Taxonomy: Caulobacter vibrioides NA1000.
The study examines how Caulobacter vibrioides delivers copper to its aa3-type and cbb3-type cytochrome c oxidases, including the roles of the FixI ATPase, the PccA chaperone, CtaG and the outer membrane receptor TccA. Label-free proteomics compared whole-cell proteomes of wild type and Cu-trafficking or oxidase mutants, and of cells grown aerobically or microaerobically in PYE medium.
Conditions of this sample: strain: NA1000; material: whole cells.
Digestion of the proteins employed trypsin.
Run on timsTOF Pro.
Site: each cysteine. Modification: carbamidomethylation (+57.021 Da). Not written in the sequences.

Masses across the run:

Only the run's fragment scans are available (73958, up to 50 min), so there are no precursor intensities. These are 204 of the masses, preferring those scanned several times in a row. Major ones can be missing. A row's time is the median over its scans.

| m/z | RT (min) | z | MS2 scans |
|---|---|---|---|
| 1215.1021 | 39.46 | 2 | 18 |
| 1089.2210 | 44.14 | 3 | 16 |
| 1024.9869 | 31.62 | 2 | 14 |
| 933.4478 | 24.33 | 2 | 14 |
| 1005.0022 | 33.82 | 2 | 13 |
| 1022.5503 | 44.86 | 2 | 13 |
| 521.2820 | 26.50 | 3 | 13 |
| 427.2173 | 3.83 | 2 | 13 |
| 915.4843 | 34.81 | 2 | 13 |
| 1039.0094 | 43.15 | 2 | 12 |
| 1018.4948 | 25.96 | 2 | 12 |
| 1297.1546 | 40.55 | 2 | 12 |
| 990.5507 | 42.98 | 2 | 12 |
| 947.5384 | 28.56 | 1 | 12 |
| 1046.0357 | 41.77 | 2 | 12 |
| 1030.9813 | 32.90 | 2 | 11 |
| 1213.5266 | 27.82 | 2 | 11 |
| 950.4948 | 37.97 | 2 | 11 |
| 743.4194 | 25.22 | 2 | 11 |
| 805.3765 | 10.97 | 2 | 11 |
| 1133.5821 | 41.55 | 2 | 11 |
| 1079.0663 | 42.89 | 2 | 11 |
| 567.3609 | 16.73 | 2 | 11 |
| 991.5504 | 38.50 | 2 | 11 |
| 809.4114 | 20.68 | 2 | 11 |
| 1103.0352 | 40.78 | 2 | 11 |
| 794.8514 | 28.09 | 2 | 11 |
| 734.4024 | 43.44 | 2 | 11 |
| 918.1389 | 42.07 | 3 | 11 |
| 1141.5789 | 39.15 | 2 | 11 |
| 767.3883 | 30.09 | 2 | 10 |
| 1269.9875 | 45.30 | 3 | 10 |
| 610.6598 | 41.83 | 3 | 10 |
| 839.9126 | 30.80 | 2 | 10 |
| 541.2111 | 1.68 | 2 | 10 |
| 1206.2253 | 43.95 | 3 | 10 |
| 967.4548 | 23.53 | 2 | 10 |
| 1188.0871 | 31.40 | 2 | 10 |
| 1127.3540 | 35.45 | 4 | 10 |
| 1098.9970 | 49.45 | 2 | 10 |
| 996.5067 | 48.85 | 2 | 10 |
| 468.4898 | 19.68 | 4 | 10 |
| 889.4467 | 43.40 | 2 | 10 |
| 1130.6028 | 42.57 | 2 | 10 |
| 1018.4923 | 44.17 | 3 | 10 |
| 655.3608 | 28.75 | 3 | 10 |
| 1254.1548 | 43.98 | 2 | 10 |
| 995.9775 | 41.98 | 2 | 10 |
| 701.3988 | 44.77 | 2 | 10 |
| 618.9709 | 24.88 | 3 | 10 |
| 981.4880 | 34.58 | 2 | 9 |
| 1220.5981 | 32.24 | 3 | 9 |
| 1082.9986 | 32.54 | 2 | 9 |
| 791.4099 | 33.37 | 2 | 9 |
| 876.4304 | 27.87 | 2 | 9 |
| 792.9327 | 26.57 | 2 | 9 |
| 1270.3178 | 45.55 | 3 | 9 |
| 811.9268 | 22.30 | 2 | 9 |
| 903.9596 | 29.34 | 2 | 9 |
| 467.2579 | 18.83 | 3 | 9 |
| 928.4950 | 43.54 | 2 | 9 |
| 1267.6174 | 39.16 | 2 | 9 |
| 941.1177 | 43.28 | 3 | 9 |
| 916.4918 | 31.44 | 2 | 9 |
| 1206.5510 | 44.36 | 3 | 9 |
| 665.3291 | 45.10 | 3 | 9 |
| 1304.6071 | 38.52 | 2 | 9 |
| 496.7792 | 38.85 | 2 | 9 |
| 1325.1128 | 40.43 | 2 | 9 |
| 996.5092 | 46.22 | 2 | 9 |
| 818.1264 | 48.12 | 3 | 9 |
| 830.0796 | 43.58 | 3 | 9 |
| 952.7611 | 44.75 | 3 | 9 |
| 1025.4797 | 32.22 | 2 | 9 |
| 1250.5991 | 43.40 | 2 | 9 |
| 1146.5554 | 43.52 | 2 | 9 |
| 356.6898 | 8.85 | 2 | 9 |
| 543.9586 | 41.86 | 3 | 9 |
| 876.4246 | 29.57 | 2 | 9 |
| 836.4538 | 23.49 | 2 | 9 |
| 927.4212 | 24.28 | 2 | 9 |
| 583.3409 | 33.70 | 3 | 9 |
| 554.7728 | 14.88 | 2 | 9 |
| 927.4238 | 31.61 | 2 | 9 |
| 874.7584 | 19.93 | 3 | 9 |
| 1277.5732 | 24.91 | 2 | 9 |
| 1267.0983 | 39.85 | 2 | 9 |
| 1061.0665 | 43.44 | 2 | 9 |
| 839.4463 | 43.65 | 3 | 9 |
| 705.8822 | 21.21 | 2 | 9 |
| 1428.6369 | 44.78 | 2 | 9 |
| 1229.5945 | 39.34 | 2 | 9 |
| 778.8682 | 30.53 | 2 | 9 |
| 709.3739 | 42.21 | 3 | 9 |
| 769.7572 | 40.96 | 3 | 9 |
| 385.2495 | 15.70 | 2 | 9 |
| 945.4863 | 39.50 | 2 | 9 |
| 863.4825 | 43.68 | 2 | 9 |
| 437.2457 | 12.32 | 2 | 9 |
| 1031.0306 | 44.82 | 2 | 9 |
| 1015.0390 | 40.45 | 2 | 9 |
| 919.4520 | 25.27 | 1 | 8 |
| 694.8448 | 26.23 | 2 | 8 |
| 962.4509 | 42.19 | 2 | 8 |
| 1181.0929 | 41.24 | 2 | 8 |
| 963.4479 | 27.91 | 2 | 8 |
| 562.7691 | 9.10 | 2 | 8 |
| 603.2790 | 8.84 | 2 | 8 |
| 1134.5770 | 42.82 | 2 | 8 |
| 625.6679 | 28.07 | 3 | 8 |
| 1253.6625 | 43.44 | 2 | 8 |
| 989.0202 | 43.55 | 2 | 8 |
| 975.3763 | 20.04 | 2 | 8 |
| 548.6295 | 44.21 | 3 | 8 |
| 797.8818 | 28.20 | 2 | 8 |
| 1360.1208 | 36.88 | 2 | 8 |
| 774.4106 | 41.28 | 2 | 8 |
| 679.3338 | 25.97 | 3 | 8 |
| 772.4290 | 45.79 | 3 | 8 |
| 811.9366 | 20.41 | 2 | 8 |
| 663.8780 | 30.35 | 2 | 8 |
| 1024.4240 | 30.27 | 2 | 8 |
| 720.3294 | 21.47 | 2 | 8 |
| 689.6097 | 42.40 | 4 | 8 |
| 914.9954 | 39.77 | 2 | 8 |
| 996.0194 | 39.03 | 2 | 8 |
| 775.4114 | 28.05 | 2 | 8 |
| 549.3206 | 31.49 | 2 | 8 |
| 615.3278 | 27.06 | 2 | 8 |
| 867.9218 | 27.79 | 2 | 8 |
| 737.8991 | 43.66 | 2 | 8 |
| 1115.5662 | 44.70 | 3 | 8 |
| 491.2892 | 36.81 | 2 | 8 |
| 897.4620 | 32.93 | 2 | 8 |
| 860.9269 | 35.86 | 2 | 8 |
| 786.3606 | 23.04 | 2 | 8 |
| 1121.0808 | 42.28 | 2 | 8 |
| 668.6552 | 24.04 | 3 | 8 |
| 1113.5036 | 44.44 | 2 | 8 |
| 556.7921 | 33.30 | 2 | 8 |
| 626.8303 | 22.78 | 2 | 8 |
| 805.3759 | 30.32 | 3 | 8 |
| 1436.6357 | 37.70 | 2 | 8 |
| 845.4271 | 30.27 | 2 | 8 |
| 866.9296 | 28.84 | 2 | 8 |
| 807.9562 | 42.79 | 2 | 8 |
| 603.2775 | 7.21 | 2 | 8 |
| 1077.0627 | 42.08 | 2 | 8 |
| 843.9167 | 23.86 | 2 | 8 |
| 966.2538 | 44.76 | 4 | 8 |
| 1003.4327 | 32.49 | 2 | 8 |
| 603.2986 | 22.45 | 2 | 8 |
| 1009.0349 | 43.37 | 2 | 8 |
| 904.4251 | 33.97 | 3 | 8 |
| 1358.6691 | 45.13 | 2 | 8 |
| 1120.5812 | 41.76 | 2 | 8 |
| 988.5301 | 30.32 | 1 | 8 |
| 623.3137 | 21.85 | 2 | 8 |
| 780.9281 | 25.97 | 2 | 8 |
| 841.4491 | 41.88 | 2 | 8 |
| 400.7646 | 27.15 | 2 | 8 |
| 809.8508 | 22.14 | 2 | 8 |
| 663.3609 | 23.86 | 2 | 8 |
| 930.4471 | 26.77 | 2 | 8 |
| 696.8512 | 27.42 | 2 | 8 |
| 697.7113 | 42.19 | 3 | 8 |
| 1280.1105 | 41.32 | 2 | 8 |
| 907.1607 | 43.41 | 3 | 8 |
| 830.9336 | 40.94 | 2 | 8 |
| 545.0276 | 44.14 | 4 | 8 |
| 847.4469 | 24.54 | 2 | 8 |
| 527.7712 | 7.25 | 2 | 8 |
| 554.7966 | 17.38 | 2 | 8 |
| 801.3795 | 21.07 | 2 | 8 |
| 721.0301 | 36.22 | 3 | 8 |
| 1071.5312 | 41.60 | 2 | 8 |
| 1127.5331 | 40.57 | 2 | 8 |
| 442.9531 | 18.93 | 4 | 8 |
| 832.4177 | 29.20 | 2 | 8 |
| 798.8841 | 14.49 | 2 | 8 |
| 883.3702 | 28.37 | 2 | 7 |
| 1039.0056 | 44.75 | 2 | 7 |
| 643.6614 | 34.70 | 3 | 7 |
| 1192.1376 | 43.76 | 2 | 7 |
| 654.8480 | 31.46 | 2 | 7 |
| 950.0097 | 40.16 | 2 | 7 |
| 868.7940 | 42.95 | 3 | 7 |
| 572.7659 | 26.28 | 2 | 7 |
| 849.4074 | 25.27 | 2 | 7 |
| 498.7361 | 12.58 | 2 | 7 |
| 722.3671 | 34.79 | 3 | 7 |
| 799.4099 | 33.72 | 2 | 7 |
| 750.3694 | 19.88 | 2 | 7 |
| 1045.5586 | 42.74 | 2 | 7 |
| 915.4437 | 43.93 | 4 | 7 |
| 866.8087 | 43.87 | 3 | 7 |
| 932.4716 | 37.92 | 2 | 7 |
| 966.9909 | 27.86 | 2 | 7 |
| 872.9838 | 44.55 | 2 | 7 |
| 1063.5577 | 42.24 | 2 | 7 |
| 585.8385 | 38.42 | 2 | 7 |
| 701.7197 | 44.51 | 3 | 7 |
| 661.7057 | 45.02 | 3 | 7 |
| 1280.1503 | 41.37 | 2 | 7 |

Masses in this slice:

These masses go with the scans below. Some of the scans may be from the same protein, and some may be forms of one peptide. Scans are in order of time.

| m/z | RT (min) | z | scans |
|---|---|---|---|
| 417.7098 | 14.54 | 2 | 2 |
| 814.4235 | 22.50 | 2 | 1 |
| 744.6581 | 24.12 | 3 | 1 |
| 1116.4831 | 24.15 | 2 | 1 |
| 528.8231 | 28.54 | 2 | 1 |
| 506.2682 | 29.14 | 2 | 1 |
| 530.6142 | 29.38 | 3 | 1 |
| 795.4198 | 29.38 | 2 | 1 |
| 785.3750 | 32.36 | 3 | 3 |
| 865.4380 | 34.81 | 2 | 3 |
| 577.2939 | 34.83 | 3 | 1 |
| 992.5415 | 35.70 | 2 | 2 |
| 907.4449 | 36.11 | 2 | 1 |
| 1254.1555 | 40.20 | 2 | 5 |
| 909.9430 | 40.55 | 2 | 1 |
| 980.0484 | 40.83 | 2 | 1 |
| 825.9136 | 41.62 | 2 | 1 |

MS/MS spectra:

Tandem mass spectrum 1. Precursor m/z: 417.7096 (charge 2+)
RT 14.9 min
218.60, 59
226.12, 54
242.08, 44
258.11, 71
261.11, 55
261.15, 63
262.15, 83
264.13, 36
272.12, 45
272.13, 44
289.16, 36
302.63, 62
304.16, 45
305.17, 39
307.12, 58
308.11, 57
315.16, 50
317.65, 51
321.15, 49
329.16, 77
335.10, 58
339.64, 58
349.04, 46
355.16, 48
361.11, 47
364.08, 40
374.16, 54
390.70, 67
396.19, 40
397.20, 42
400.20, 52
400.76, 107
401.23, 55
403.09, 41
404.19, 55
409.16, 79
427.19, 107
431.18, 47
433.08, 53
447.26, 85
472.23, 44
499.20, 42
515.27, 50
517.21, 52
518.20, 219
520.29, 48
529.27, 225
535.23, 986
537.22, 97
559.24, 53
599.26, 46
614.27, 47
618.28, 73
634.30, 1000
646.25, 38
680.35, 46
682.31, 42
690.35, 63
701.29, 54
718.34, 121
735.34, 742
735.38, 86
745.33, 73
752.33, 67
Rank 1: VTVCEAR (0.75)
Fragment matches: 317.65 is y5 2+, 517.21 is y4-H2O, 518.20 is y4-NH3, 535.23 is y4, 634.30 is y5, 735.34 is y6

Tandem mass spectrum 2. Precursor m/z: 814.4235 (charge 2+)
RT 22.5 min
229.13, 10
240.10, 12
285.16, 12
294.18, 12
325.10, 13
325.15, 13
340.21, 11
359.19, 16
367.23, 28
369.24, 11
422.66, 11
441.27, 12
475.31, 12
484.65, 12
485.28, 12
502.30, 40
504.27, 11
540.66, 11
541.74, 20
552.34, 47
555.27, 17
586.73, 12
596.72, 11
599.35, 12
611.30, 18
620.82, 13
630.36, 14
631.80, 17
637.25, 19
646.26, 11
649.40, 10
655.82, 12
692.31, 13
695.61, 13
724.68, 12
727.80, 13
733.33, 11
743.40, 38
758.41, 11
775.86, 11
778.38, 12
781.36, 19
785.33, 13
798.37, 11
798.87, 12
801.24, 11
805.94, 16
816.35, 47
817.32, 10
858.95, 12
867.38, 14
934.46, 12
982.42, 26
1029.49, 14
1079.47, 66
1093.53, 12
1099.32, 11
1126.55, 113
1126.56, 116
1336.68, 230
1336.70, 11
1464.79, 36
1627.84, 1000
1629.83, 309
Rank 1: YKPLPNGDNPNSAIK (0.90)
Fragment matches: 485.28 is b4-NH3, 502.30 is b4, 599.35 is b5, 743.40 is y7, 1029.49 is y10, 1126.55 is y11, 1336.68 is y13, 1464.79 is y14

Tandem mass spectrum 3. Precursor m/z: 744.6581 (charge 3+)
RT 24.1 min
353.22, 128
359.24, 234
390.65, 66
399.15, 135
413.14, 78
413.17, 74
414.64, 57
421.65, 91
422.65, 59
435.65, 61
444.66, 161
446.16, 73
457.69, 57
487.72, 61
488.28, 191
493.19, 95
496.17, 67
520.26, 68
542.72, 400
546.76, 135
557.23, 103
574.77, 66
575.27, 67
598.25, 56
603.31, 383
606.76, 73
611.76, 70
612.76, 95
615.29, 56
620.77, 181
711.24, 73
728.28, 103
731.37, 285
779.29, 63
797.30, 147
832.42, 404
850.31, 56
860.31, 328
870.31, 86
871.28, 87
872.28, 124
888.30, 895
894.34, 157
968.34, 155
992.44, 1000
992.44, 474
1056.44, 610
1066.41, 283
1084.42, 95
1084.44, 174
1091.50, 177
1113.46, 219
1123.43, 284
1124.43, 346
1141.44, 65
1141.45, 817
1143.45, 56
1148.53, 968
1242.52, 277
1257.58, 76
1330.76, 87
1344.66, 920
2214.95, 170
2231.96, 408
Rank 1: QCHSNTCPVGVCTQDEALR (0.99)
Fragment matches: 353.22 is int(PVGV), 359.24 is y3, 435.65 is b7-H2O 2+, 444.66 is b7 2+, 487.72 is y8-H2O 2+, 488.28 is y4, 493.19 is b8 2+, 496.17 is b4-NH3, 542.72 is b9 2+, 574.77 is y10 2+, 575.27 is y10 2+ isotope, 603.31 is y5, 611.76 is b11-H2O 2+, 615.29 is y11-H2O 2+, 620.77 is b11 2+, 711.24 is b6-NH3, 728.28 is b6, 731.37 is y6, 832.42 is y7, 860.31 is a7, 870.31 is b7-H2O, 871.28 is b7-NH3, 888.30 is b7, 968.34 is b8-NH3, 992.44 is y8, 1056.44 is a9, 1066.41 is b9-H2O, 1084.42 is b9, 1091.50 is y9, 1113.46 is a10, 1123.43 is b10-H2O, 1124.43 is b10-NH3, 1141.45 is b10, 1148.53 is y10, 1344.66 is y12, 2231.96 is prec

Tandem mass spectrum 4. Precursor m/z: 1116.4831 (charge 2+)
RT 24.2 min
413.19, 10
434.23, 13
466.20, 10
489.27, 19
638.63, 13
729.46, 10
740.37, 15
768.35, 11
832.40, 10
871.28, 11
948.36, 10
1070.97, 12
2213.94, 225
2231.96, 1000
Rank 1: QCHSNTCPVGVCTQDEALR (0.60)
Fragment matches: 832.40 is y7, 871.28 is b7-NH3, 2231.96 is prec

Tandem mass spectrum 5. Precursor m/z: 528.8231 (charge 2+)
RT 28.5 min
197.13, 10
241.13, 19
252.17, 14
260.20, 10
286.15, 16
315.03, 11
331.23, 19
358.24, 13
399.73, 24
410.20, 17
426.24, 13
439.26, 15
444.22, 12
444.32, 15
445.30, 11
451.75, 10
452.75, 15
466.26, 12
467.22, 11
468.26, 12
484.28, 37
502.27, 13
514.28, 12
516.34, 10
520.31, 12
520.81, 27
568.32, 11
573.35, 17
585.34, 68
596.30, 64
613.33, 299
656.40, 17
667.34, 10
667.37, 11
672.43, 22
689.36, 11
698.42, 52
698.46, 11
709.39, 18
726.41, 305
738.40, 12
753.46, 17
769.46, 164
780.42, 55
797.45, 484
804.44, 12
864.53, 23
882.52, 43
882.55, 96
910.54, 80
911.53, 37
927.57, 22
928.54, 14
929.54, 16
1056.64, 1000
Rank 1: REVVELAIK (0.99)
Fragment matches: 260.20 is y2, 286.15 is b2, 331.23 is y3, 444.32 is y4, 484.28 is b4, 520.31 is prec-NH3 2+, 573.35 is y5, 596.30 is b5-NH3, 613.33 is b5, 672.43 is y6, 709.39 is b6-NH3, 726.41 is b6, 769.46 is a7, 780.42 is b7-NH3, 797.45 is b7, 882.52 is y8-H2O, 910.54 is b8, 1056.64 is prec

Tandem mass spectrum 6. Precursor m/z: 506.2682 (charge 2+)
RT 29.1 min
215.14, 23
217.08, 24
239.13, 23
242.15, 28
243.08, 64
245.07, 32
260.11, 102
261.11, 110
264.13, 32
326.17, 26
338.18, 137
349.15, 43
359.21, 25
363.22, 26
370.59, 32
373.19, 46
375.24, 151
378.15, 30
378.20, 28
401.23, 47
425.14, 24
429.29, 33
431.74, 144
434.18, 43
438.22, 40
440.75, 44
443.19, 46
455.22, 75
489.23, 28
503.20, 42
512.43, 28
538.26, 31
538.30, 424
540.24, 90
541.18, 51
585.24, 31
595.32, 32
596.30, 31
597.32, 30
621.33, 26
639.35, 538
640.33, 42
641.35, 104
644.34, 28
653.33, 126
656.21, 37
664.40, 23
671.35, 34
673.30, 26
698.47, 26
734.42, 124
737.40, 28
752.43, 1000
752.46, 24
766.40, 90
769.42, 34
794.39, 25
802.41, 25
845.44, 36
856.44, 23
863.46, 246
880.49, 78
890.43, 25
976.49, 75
Rank 1: MQLTYTVR (0.99)
Fragment matches: 215.14 is int(LT), 242.15 is int(QL), 243.08 is b2-NH3, 260.11 is b2, 373.19 is b3, 375.24 is y3, 378.20 is int(LTY), 431.74 is y7-H2O 2+, 440.75 is y7 2+, 538.30 is y4, 621.33 is y5-H2O, 639.35 is y5, 734.42 is y6-H2O, 752.43 is y6, 863.46 is y7-NH3, 880.49 is y7

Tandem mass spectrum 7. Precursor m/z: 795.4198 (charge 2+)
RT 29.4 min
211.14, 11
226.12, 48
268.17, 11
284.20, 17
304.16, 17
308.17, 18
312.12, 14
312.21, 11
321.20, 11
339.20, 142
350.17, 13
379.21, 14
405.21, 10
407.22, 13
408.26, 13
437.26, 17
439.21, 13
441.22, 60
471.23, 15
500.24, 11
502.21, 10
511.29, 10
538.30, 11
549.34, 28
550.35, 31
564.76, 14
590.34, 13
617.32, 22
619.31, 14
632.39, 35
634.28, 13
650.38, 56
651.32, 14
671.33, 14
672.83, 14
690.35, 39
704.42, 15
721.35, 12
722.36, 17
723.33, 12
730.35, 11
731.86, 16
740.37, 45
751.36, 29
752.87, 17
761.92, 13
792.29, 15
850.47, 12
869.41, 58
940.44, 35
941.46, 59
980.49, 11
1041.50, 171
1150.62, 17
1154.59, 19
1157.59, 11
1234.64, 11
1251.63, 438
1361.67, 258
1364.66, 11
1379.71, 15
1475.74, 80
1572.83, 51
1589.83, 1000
Rank 1: LPQPLTAEEAVHER (0.99)
Fragment matches: 211.14 is b2, 226.12 is int(PQ), 304.16 is y2, 308.17 is int(AVH), 321.20 is b3-H2O, 339.20 is b3, 441.22 is y3, 549.34 is b5, 617.32 is y11-H2O 2+, 632.39 is b6-H2O, 650.38 is b6, 690.35 is y12 2+, 722.36 is y6-H2O, 723.33 is y6-NH3, 730.35 is y13-NH3 2+, 740.37 is y6, 850.47 is b8, 869.41 is y7, 940.44 is y8, 1041.50 is y9, 1154.59 is y10, 1251.63 is y11, 1361.67 is y12-H2O, 1379.71 is y12, 1589.83 is prec

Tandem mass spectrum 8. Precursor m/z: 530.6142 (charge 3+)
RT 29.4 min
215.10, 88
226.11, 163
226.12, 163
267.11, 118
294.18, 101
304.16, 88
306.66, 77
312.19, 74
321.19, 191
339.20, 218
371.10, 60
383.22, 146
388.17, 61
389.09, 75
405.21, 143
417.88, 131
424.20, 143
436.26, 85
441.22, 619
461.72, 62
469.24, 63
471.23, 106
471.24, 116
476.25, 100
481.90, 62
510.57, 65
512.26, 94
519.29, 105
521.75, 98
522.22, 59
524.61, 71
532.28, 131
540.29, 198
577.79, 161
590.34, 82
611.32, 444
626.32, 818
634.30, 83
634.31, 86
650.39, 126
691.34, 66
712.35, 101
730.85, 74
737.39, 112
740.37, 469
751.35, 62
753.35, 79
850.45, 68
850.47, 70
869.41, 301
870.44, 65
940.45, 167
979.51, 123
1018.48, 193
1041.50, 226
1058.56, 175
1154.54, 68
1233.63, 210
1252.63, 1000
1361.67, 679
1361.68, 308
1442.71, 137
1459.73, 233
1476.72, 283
The same neutral mass as scan 7, at another charge and at about the same time. Shared peaks include scan 7's b6, b8, y2, y3, y6, y7, y8 and y9.
Rank 1: LPQPLTAEEAVHER (0.99)
Fragment matches: 226.12 is int(PQ), 267.11 is int(HE), 304.16 is y2, 321.19 is b3-H2O, 339.20 is b3, 417.88 is y11 3+, 424.20 is y3-NH3, 436.26 is b4, 441.22 is y3, 461.72 is y8-H2O 2+, 524.61 is prec-H2O 3+, 540.29 is y4, 577.79 is y10 2+, 611.32 is y5, 626.32 is y11 2+, 650.39 is b6, 740.37 is y6, 850.47 is b8, 869.41 is y7, 940.45 is y8, 979.51 is b9, 1041.50 is y9, 1233.63 is y11-H2O, 1361.68 is y12-H2O, 1459.73 is y13-NH3, 1476.72 is y13

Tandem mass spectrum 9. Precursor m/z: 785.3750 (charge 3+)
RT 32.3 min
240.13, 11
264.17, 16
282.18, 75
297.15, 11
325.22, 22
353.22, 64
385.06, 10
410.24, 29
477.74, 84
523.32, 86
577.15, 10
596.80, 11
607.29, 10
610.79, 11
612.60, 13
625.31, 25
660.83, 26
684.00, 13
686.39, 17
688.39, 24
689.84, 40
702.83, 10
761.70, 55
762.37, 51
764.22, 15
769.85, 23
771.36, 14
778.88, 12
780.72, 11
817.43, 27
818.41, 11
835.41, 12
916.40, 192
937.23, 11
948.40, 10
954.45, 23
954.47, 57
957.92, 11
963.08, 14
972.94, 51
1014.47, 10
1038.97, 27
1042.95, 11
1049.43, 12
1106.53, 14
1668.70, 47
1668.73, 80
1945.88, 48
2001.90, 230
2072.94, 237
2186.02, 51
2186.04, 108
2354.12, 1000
Rank 1: APIAGLYMCGAGTHPGGGVSGNPGR (0.99)
Fragment matches: 264.17 is b3-H2O, 282.18 is b3, 325.22 is a4, 353.22 is b4, 410.24 is b5, 477.74 is y11 2+, 523.32 is b6, 596.80 is y13 2+, 625.31 is y14 2+, 660.83 is y15 2+, 686.39 is b7, 761.70 is y24 3+, 817.43 is b8, 916.40 is y19 2+, 954.47 is y11, 972.94 is y20 2+, 1668.73 is b18, 2001.90 is y21, 2072.94 is y22, 2186.02 is y23, 2354.12 is prec

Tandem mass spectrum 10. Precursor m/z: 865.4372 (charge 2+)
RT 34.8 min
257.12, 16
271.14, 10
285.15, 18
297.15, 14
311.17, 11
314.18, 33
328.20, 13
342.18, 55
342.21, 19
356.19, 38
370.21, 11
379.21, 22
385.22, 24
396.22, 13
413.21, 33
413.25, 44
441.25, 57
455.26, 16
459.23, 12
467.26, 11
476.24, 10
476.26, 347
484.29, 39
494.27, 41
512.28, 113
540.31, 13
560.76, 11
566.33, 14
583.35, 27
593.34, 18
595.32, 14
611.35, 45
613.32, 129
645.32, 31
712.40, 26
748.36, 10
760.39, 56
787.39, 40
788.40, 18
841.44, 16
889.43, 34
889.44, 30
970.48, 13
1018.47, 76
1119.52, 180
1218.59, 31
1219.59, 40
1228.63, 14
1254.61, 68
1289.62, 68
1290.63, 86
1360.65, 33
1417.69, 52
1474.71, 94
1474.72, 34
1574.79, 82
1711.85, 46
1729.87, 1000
Rank 1: GVVGGAAVTEEFHPGFR (0.99)
Fragment matches: 342.21 is a5, 370.21 is b5, 379.21 is y3, 413.25 is a6, 441.25 is b6, 459.23 is y4-NH3, 476.26 is y4, 484.29 is a7, 494.27 is b7-H2O, 512.28 is b7, 583.35 is a8, 593.34 is b8-H2O, 611.35 is b8, 613.32 is y5, 645.32 is y11 2+, 712.40 is b9, 760.39 is y6, 787.39 is y15 2+, 841.44 is b10, 889.44 is y7, 970.48 is b11, 1018.47 is y8, 1119.52 is y9, 1218.59 is y10, 1219.59 is y10 isotope, 1254.61 is b13, 1289.62 is y11, 1290.63 is y11 isotope, 1360.65 is y12, 1417.69 is y13, 1474.71 is y14, 1729.87 is prec

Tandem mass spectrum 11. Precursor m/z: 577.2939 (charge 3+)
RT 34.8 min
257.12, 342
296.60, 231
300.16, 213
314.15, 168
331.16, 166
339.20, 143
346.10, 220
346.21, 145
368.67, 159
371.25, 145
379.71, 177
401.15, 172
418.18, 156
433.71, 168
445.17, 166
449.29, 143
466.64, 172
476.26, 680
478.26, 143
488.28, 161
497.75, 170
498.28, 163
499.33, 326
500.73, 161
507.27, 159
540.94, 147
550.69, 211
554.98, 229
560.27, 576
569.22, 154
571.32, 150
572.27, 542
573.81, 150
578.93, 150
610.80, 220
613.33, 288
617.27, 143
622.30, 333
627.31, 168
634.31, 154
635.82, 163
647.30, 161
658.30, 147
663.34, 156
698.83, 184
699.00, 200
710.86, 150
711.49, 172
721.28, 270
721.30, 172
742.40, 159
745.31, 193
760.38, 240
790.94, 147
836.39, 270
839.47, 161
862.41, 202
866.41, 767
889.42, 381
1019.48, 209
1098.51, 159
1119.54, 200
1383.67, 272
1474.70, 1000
Same neutral mass as scan 10, at another charge and at about the same time. The peaks in common include that scan's y4, y5, y6, y7, y9 and y14.
Rank 1: GVVGGAAVTEEFHPGFR (0.90)
Fragment matches: 476.26 is y4, 500.73 is y8-H2O 2+, 560.27 is y9 2+, 613.33 is y5, 760.38 is y6, 889.42 is y7, 1119.54 is y9, 1474.70 is y14

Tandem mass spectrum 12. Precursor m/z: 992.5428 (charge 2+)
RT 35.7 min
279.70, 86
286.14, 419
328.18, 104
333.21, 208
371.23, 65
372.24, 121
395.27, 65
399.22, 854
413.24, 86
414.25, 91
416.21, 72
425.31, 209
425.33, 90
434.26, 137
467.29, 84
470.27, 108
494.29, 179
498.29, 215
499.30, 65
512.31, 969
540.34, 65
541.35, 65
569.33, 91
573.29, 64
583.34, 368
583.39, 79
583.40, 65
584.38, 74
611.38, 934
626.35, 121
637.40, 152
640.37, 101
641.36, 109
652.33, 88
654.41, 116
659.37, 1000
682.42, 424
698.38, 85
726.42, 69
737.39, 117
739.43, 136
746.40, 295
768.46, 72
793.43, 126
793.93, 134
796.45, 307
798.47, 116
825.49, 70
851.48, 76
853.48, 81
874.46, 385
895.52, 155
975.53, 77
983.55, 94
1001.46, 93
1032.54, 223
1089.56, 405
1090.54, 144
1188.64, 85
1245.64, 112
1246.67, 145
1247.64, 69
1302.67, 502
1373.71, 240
Rank 1: ADVILVAGGVGGTGASPQTSVK (0.99)
Fragment matches: 286.14 is b3, 333.21 is y3, 371.23 is a4, 399.22 is b4, 425.31 is int(VILV), 434.26 is y4, 494.29 is b5-H2O, 512.31 is b5, 611.38 is b6, 641.36 is y6-H2O, 654.41 is a7, 659.37 is y6, 682.42 is b7, 739.43 is b8, 746.40 is y7, 768.46 is a9, 793.43 is y18 2+, 793.93 is y18 2+ isotope, 796.45 is b9, 874.46 is y9, 895.52 is b10, 975.53 is y10, 1032.54 is y11, 1089.56 is y12, 1188.64 is y13, 1245.64 is y14, 1302.67 is y15, 1373.71 is y16

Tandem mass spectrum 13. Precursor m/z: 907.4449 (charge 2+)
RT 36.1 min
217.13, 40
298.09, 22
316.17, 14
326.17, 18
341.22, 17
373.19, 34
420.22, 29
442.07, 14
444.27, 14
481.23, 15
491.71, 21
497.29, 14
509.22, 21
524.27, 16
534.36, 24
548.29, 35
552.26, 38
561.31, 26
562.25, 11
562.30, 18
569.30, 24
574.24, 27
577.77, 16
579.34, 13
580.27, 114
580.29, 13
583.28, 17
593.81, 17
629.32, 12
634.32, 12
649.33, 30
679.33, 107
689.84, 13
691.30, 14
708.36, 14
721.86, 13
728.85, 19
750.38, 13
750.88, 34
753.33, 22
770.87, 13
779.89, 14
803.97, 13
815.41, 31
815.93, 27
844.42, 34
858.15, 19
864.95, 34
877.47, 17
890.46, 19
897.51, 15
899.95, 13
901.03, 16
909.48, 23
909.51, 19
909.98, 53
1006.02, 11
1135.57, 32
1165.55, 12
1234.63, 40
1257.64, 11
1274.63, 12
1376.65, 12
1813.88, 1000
Rank 1: GAWGHAVGGMGAITQAMAK (0.99)
Fragment matches: 373.19 is int(MGAI), 420.22 is y4, 509.22 is b5, 548.29 is y5, 552.26 is a6, 562.25 is b6-H2O, 580.27 is b6, 583.28 is b13 2+, 649.33 is y6, 679.33 is b7, 721.86 is y15 2+, 750.38 is y16 2+, 890.46 is y9, 1135.57 is y12, 1165.55 is b13, 1234.63 is y13, 1376.65 is b15-H2O, 1813.88 is prec

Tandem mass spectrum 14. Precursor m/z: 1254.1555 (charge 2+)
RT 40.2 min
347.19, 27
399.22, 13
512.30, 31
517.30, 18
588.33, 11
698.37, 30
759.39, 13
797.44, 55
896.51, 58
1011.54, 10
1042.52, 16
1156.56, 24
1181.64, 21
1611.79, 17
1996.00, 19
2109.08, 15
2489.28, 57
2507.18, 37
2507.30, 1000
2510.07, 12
Rank 1: no peptide assigned

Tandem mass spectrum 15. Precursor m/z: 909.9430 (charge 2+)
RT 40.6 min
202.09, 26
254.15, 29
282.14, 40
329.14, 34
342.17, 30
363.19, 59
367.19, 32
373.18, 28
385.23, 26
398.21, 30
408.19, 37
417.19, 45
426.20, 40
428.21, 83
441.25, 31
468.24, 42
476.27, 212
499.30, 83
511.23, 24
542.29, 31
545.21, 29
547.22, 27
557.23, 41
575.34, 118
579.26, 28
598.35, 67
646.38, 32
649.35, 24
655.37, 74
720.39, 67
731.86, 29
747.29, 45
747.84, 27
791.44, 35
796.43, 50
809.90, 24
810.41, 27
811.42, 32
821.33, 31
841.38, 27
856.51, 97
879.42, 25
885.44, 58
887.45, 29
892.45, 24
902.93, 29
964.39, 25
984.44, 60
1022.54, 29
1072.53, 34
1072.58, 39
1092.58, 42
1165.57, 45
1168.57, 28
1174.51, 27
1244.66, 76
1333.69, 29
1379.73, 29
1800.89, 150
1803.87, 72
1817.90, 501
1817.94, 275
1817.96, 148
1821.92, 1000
Rank 1: EAVGSMGDDTPLAVLSEK (0.99)
Fragment matches: 282.14 is b3-H2O, 363.19 is y3, 426.20 is b5-H2O, 476.27 is y4, 557.23 is b6-H2O, 575.34 is y5, 646.38 is y6, 731.86 is y14 2+, 747.29 is b8, 809.90 is y16 2+, 810.41 is y16 2+ isotope, 856.51 is y8, 1072.58 is y10

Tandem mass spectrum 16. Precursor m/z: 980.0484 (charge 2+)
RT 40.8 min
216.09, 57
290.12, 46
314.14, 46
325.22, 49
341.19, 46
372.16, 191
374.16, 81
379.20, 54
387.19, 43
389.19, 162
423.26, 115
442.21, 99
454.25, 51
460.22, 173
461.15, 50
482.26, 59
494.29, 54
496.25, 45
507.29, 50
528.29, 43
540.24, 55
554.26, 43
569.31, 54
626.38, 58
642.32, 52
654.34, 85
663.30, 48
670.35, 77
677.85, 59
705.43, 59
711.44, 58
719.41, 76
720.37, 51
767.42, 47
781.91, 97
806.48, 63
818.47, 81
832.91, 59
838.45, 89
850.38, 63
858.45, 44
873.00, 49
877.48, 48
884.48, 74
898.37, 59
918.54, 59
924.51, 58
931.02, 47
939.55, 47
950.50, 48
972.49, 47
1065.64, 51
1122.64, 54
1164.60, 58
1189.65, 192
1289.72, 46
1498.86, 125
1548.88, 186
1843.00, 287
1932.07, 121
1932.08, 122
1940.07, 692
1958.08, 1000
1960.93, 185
Rank 1: QIM(+15.99)APIVSANVNPALLYK as its M+1 isotope (0.75)
Fragment matches: 372.16 is b3-NH3, 389.19 is b3, 423.26 is y3, 442.21 is b4-H2O, 460.22 is b4, 540.24 is b5-NH3, 670.35 is b6, 705.43 is b7-CH4SO, 818.47 is y7, 838.45 is b8-H2O, 1189.65 is y11, 1498.86 is y14, 1958.08 is prec

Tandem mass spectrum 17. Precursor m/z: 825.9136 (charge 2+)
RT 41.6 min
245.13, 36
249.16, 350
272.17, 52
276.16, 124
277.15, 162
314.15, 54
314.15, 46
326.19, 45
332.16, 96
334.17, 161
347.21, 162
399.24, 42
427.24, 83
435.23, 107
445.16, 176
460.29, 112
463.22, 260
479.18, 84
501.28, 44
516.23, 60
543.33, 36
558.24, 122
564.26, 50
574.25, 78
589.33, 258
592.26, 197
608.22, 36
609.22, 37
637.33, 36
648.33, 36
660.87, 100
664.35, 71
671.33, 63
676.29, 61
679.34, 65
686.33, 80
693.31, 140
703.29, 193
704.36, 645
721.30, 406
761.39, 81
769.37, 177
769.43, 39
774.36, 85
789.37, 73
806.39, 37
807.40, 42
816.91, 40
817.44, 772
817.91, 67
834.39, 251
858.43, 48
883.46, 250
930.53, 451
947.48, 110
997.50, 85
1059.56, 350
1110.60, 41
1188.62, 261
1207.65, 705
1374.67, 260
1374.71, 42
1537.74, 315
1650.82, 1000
Rank 1: LYGEEEIIDELATR (0.99)
Fragment matches: 249.16 is a2, 276.16 is y2, 277.15 is b2, 334.17 is b3, 347.21 is y3, 445.16 is int(GEEE), 460.29 is y4, 463.22 is b4, 479.18 is int(YGEE), 564.26 is a5, 574.25 is b5-H2O, 589.33 is y5, 592.26 is b5, 679.34 is y12-NH3 2+, 693.31 is a6, 703.29 is b6-H2O, 704.36 is y6, 721.30 is b6, 769.37 is y13 2+, 806.39 is a7, 816.91 is prec-H2O 2+, 817.44 is y7, 834.39 is b7, 930.53 is y8, 947.48 is b8, 1059.56 is y9, 1188.62 is y10, 1374.67 is y12, 1537.74 is y13, 1650.82 is prec
Probable co-eluting peptide: MLSLPLNPENTGLPR (2+, m/z 826.44): 245.13 is b2, 272.17 is y2, 332.16 is b3, 769.43 is b7, 883.46 is y8, 997.50 is y9, 1110.60 is y10, 1207.65 is y11

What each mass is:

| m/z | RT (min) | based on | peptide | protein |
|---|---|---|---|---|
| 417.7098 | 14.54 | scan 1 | VTVCEAR (uncertain) | Pyridine nucleotide-disulfide oxidoreductase domain-containing protein 2 (A0A0H3CEC1), if the peptide is right |
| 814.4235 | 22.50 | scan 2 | YKPLPNGDNPNSAIK | gltB |
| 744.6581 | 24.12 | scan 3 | QCHSNTCPVGVCTQDEALR | gltB |
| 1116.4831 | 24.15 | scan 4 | QCHSNTCPVGVCTQDEALR (uncertain) | gltB, if the peptide is right |
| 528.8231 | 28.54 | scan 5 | REVVELAIK | gltB |
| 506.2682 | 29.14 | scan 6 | MQLTYTVR | gltB |
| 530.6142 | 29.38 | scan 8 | LPQPLTAEEAVHER | gltB |
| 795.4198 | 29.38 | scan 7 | LPQPLTAEEAVHER | gltB |
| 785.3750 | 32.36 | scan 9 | APIAGLYMCGAGTHPGGGVSGNPGR | Pyridine nucleotide-disulfide oxidoreductase domain-containing protein 2 (A0A0H3CEC1) |
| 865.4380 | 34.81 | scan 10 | GVVGGAAVTEEFHPGFR | Pyridine nucleotide-disulfide oxidoreductase domain-containing protein 2 (A0A0H3CEC1) |
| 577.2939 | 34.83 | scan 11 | GVVGGAAVTEEFHPGFR | Pyridine nucleotide-disulfide oxidoreductase domain-containing protein 2 (A0A0H3CEC1) |
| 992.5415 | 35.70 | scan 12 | ADVILVAGGVGGTGASPQTSVK | gltB |
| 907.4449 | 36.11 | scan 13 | GAWGHAVGGMGAITQAMAK | Pyridine nucleotide-disulfide oxidoreductase domain-containing protein 2 (A0A0H3CEC1) |
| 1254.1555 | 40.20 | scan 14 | unknown | - |
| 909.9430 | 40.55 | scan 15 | EAVGSMGDDTPLAVLSEK | gltB |
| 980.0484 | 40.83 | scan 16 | QIM(+15.99)APIVSANVNPALLYK as its M+1 isotope (uncertain) | Pyridine nucleotide-disulfide oxidoreductase domain-containing protein 2 (A0A0H3CEC1), if the peptide is right |
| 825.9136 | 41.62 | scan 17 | LYGEEEIIDELATR | gltB |

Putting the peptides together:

- Scans 2, 3, 5, 6, 7, 8, 12, 15 and 17: 8 peptides of Glutamate synthase [NADPH] large chain (gltB, A0A0H3CDU5). These scans cover residues 44-52, 427-440, 498-515, 923-937, 1047-1068, 1136-1154, 1258-1265 and 1494-1507 of its 1508 residues. Scan 4 may belong here too.
- Scans 9, 10, 11 and 13: 3 peptides of Pyridine nucleotide-disulfide oxidoreductase domain-containing protein 2 (CCNA_03221, A0A0H3CEC1). These scans cover residues 39-55, 236-254 and 496-520 of its 543 residues. Scans 1 and 16 may belong here too.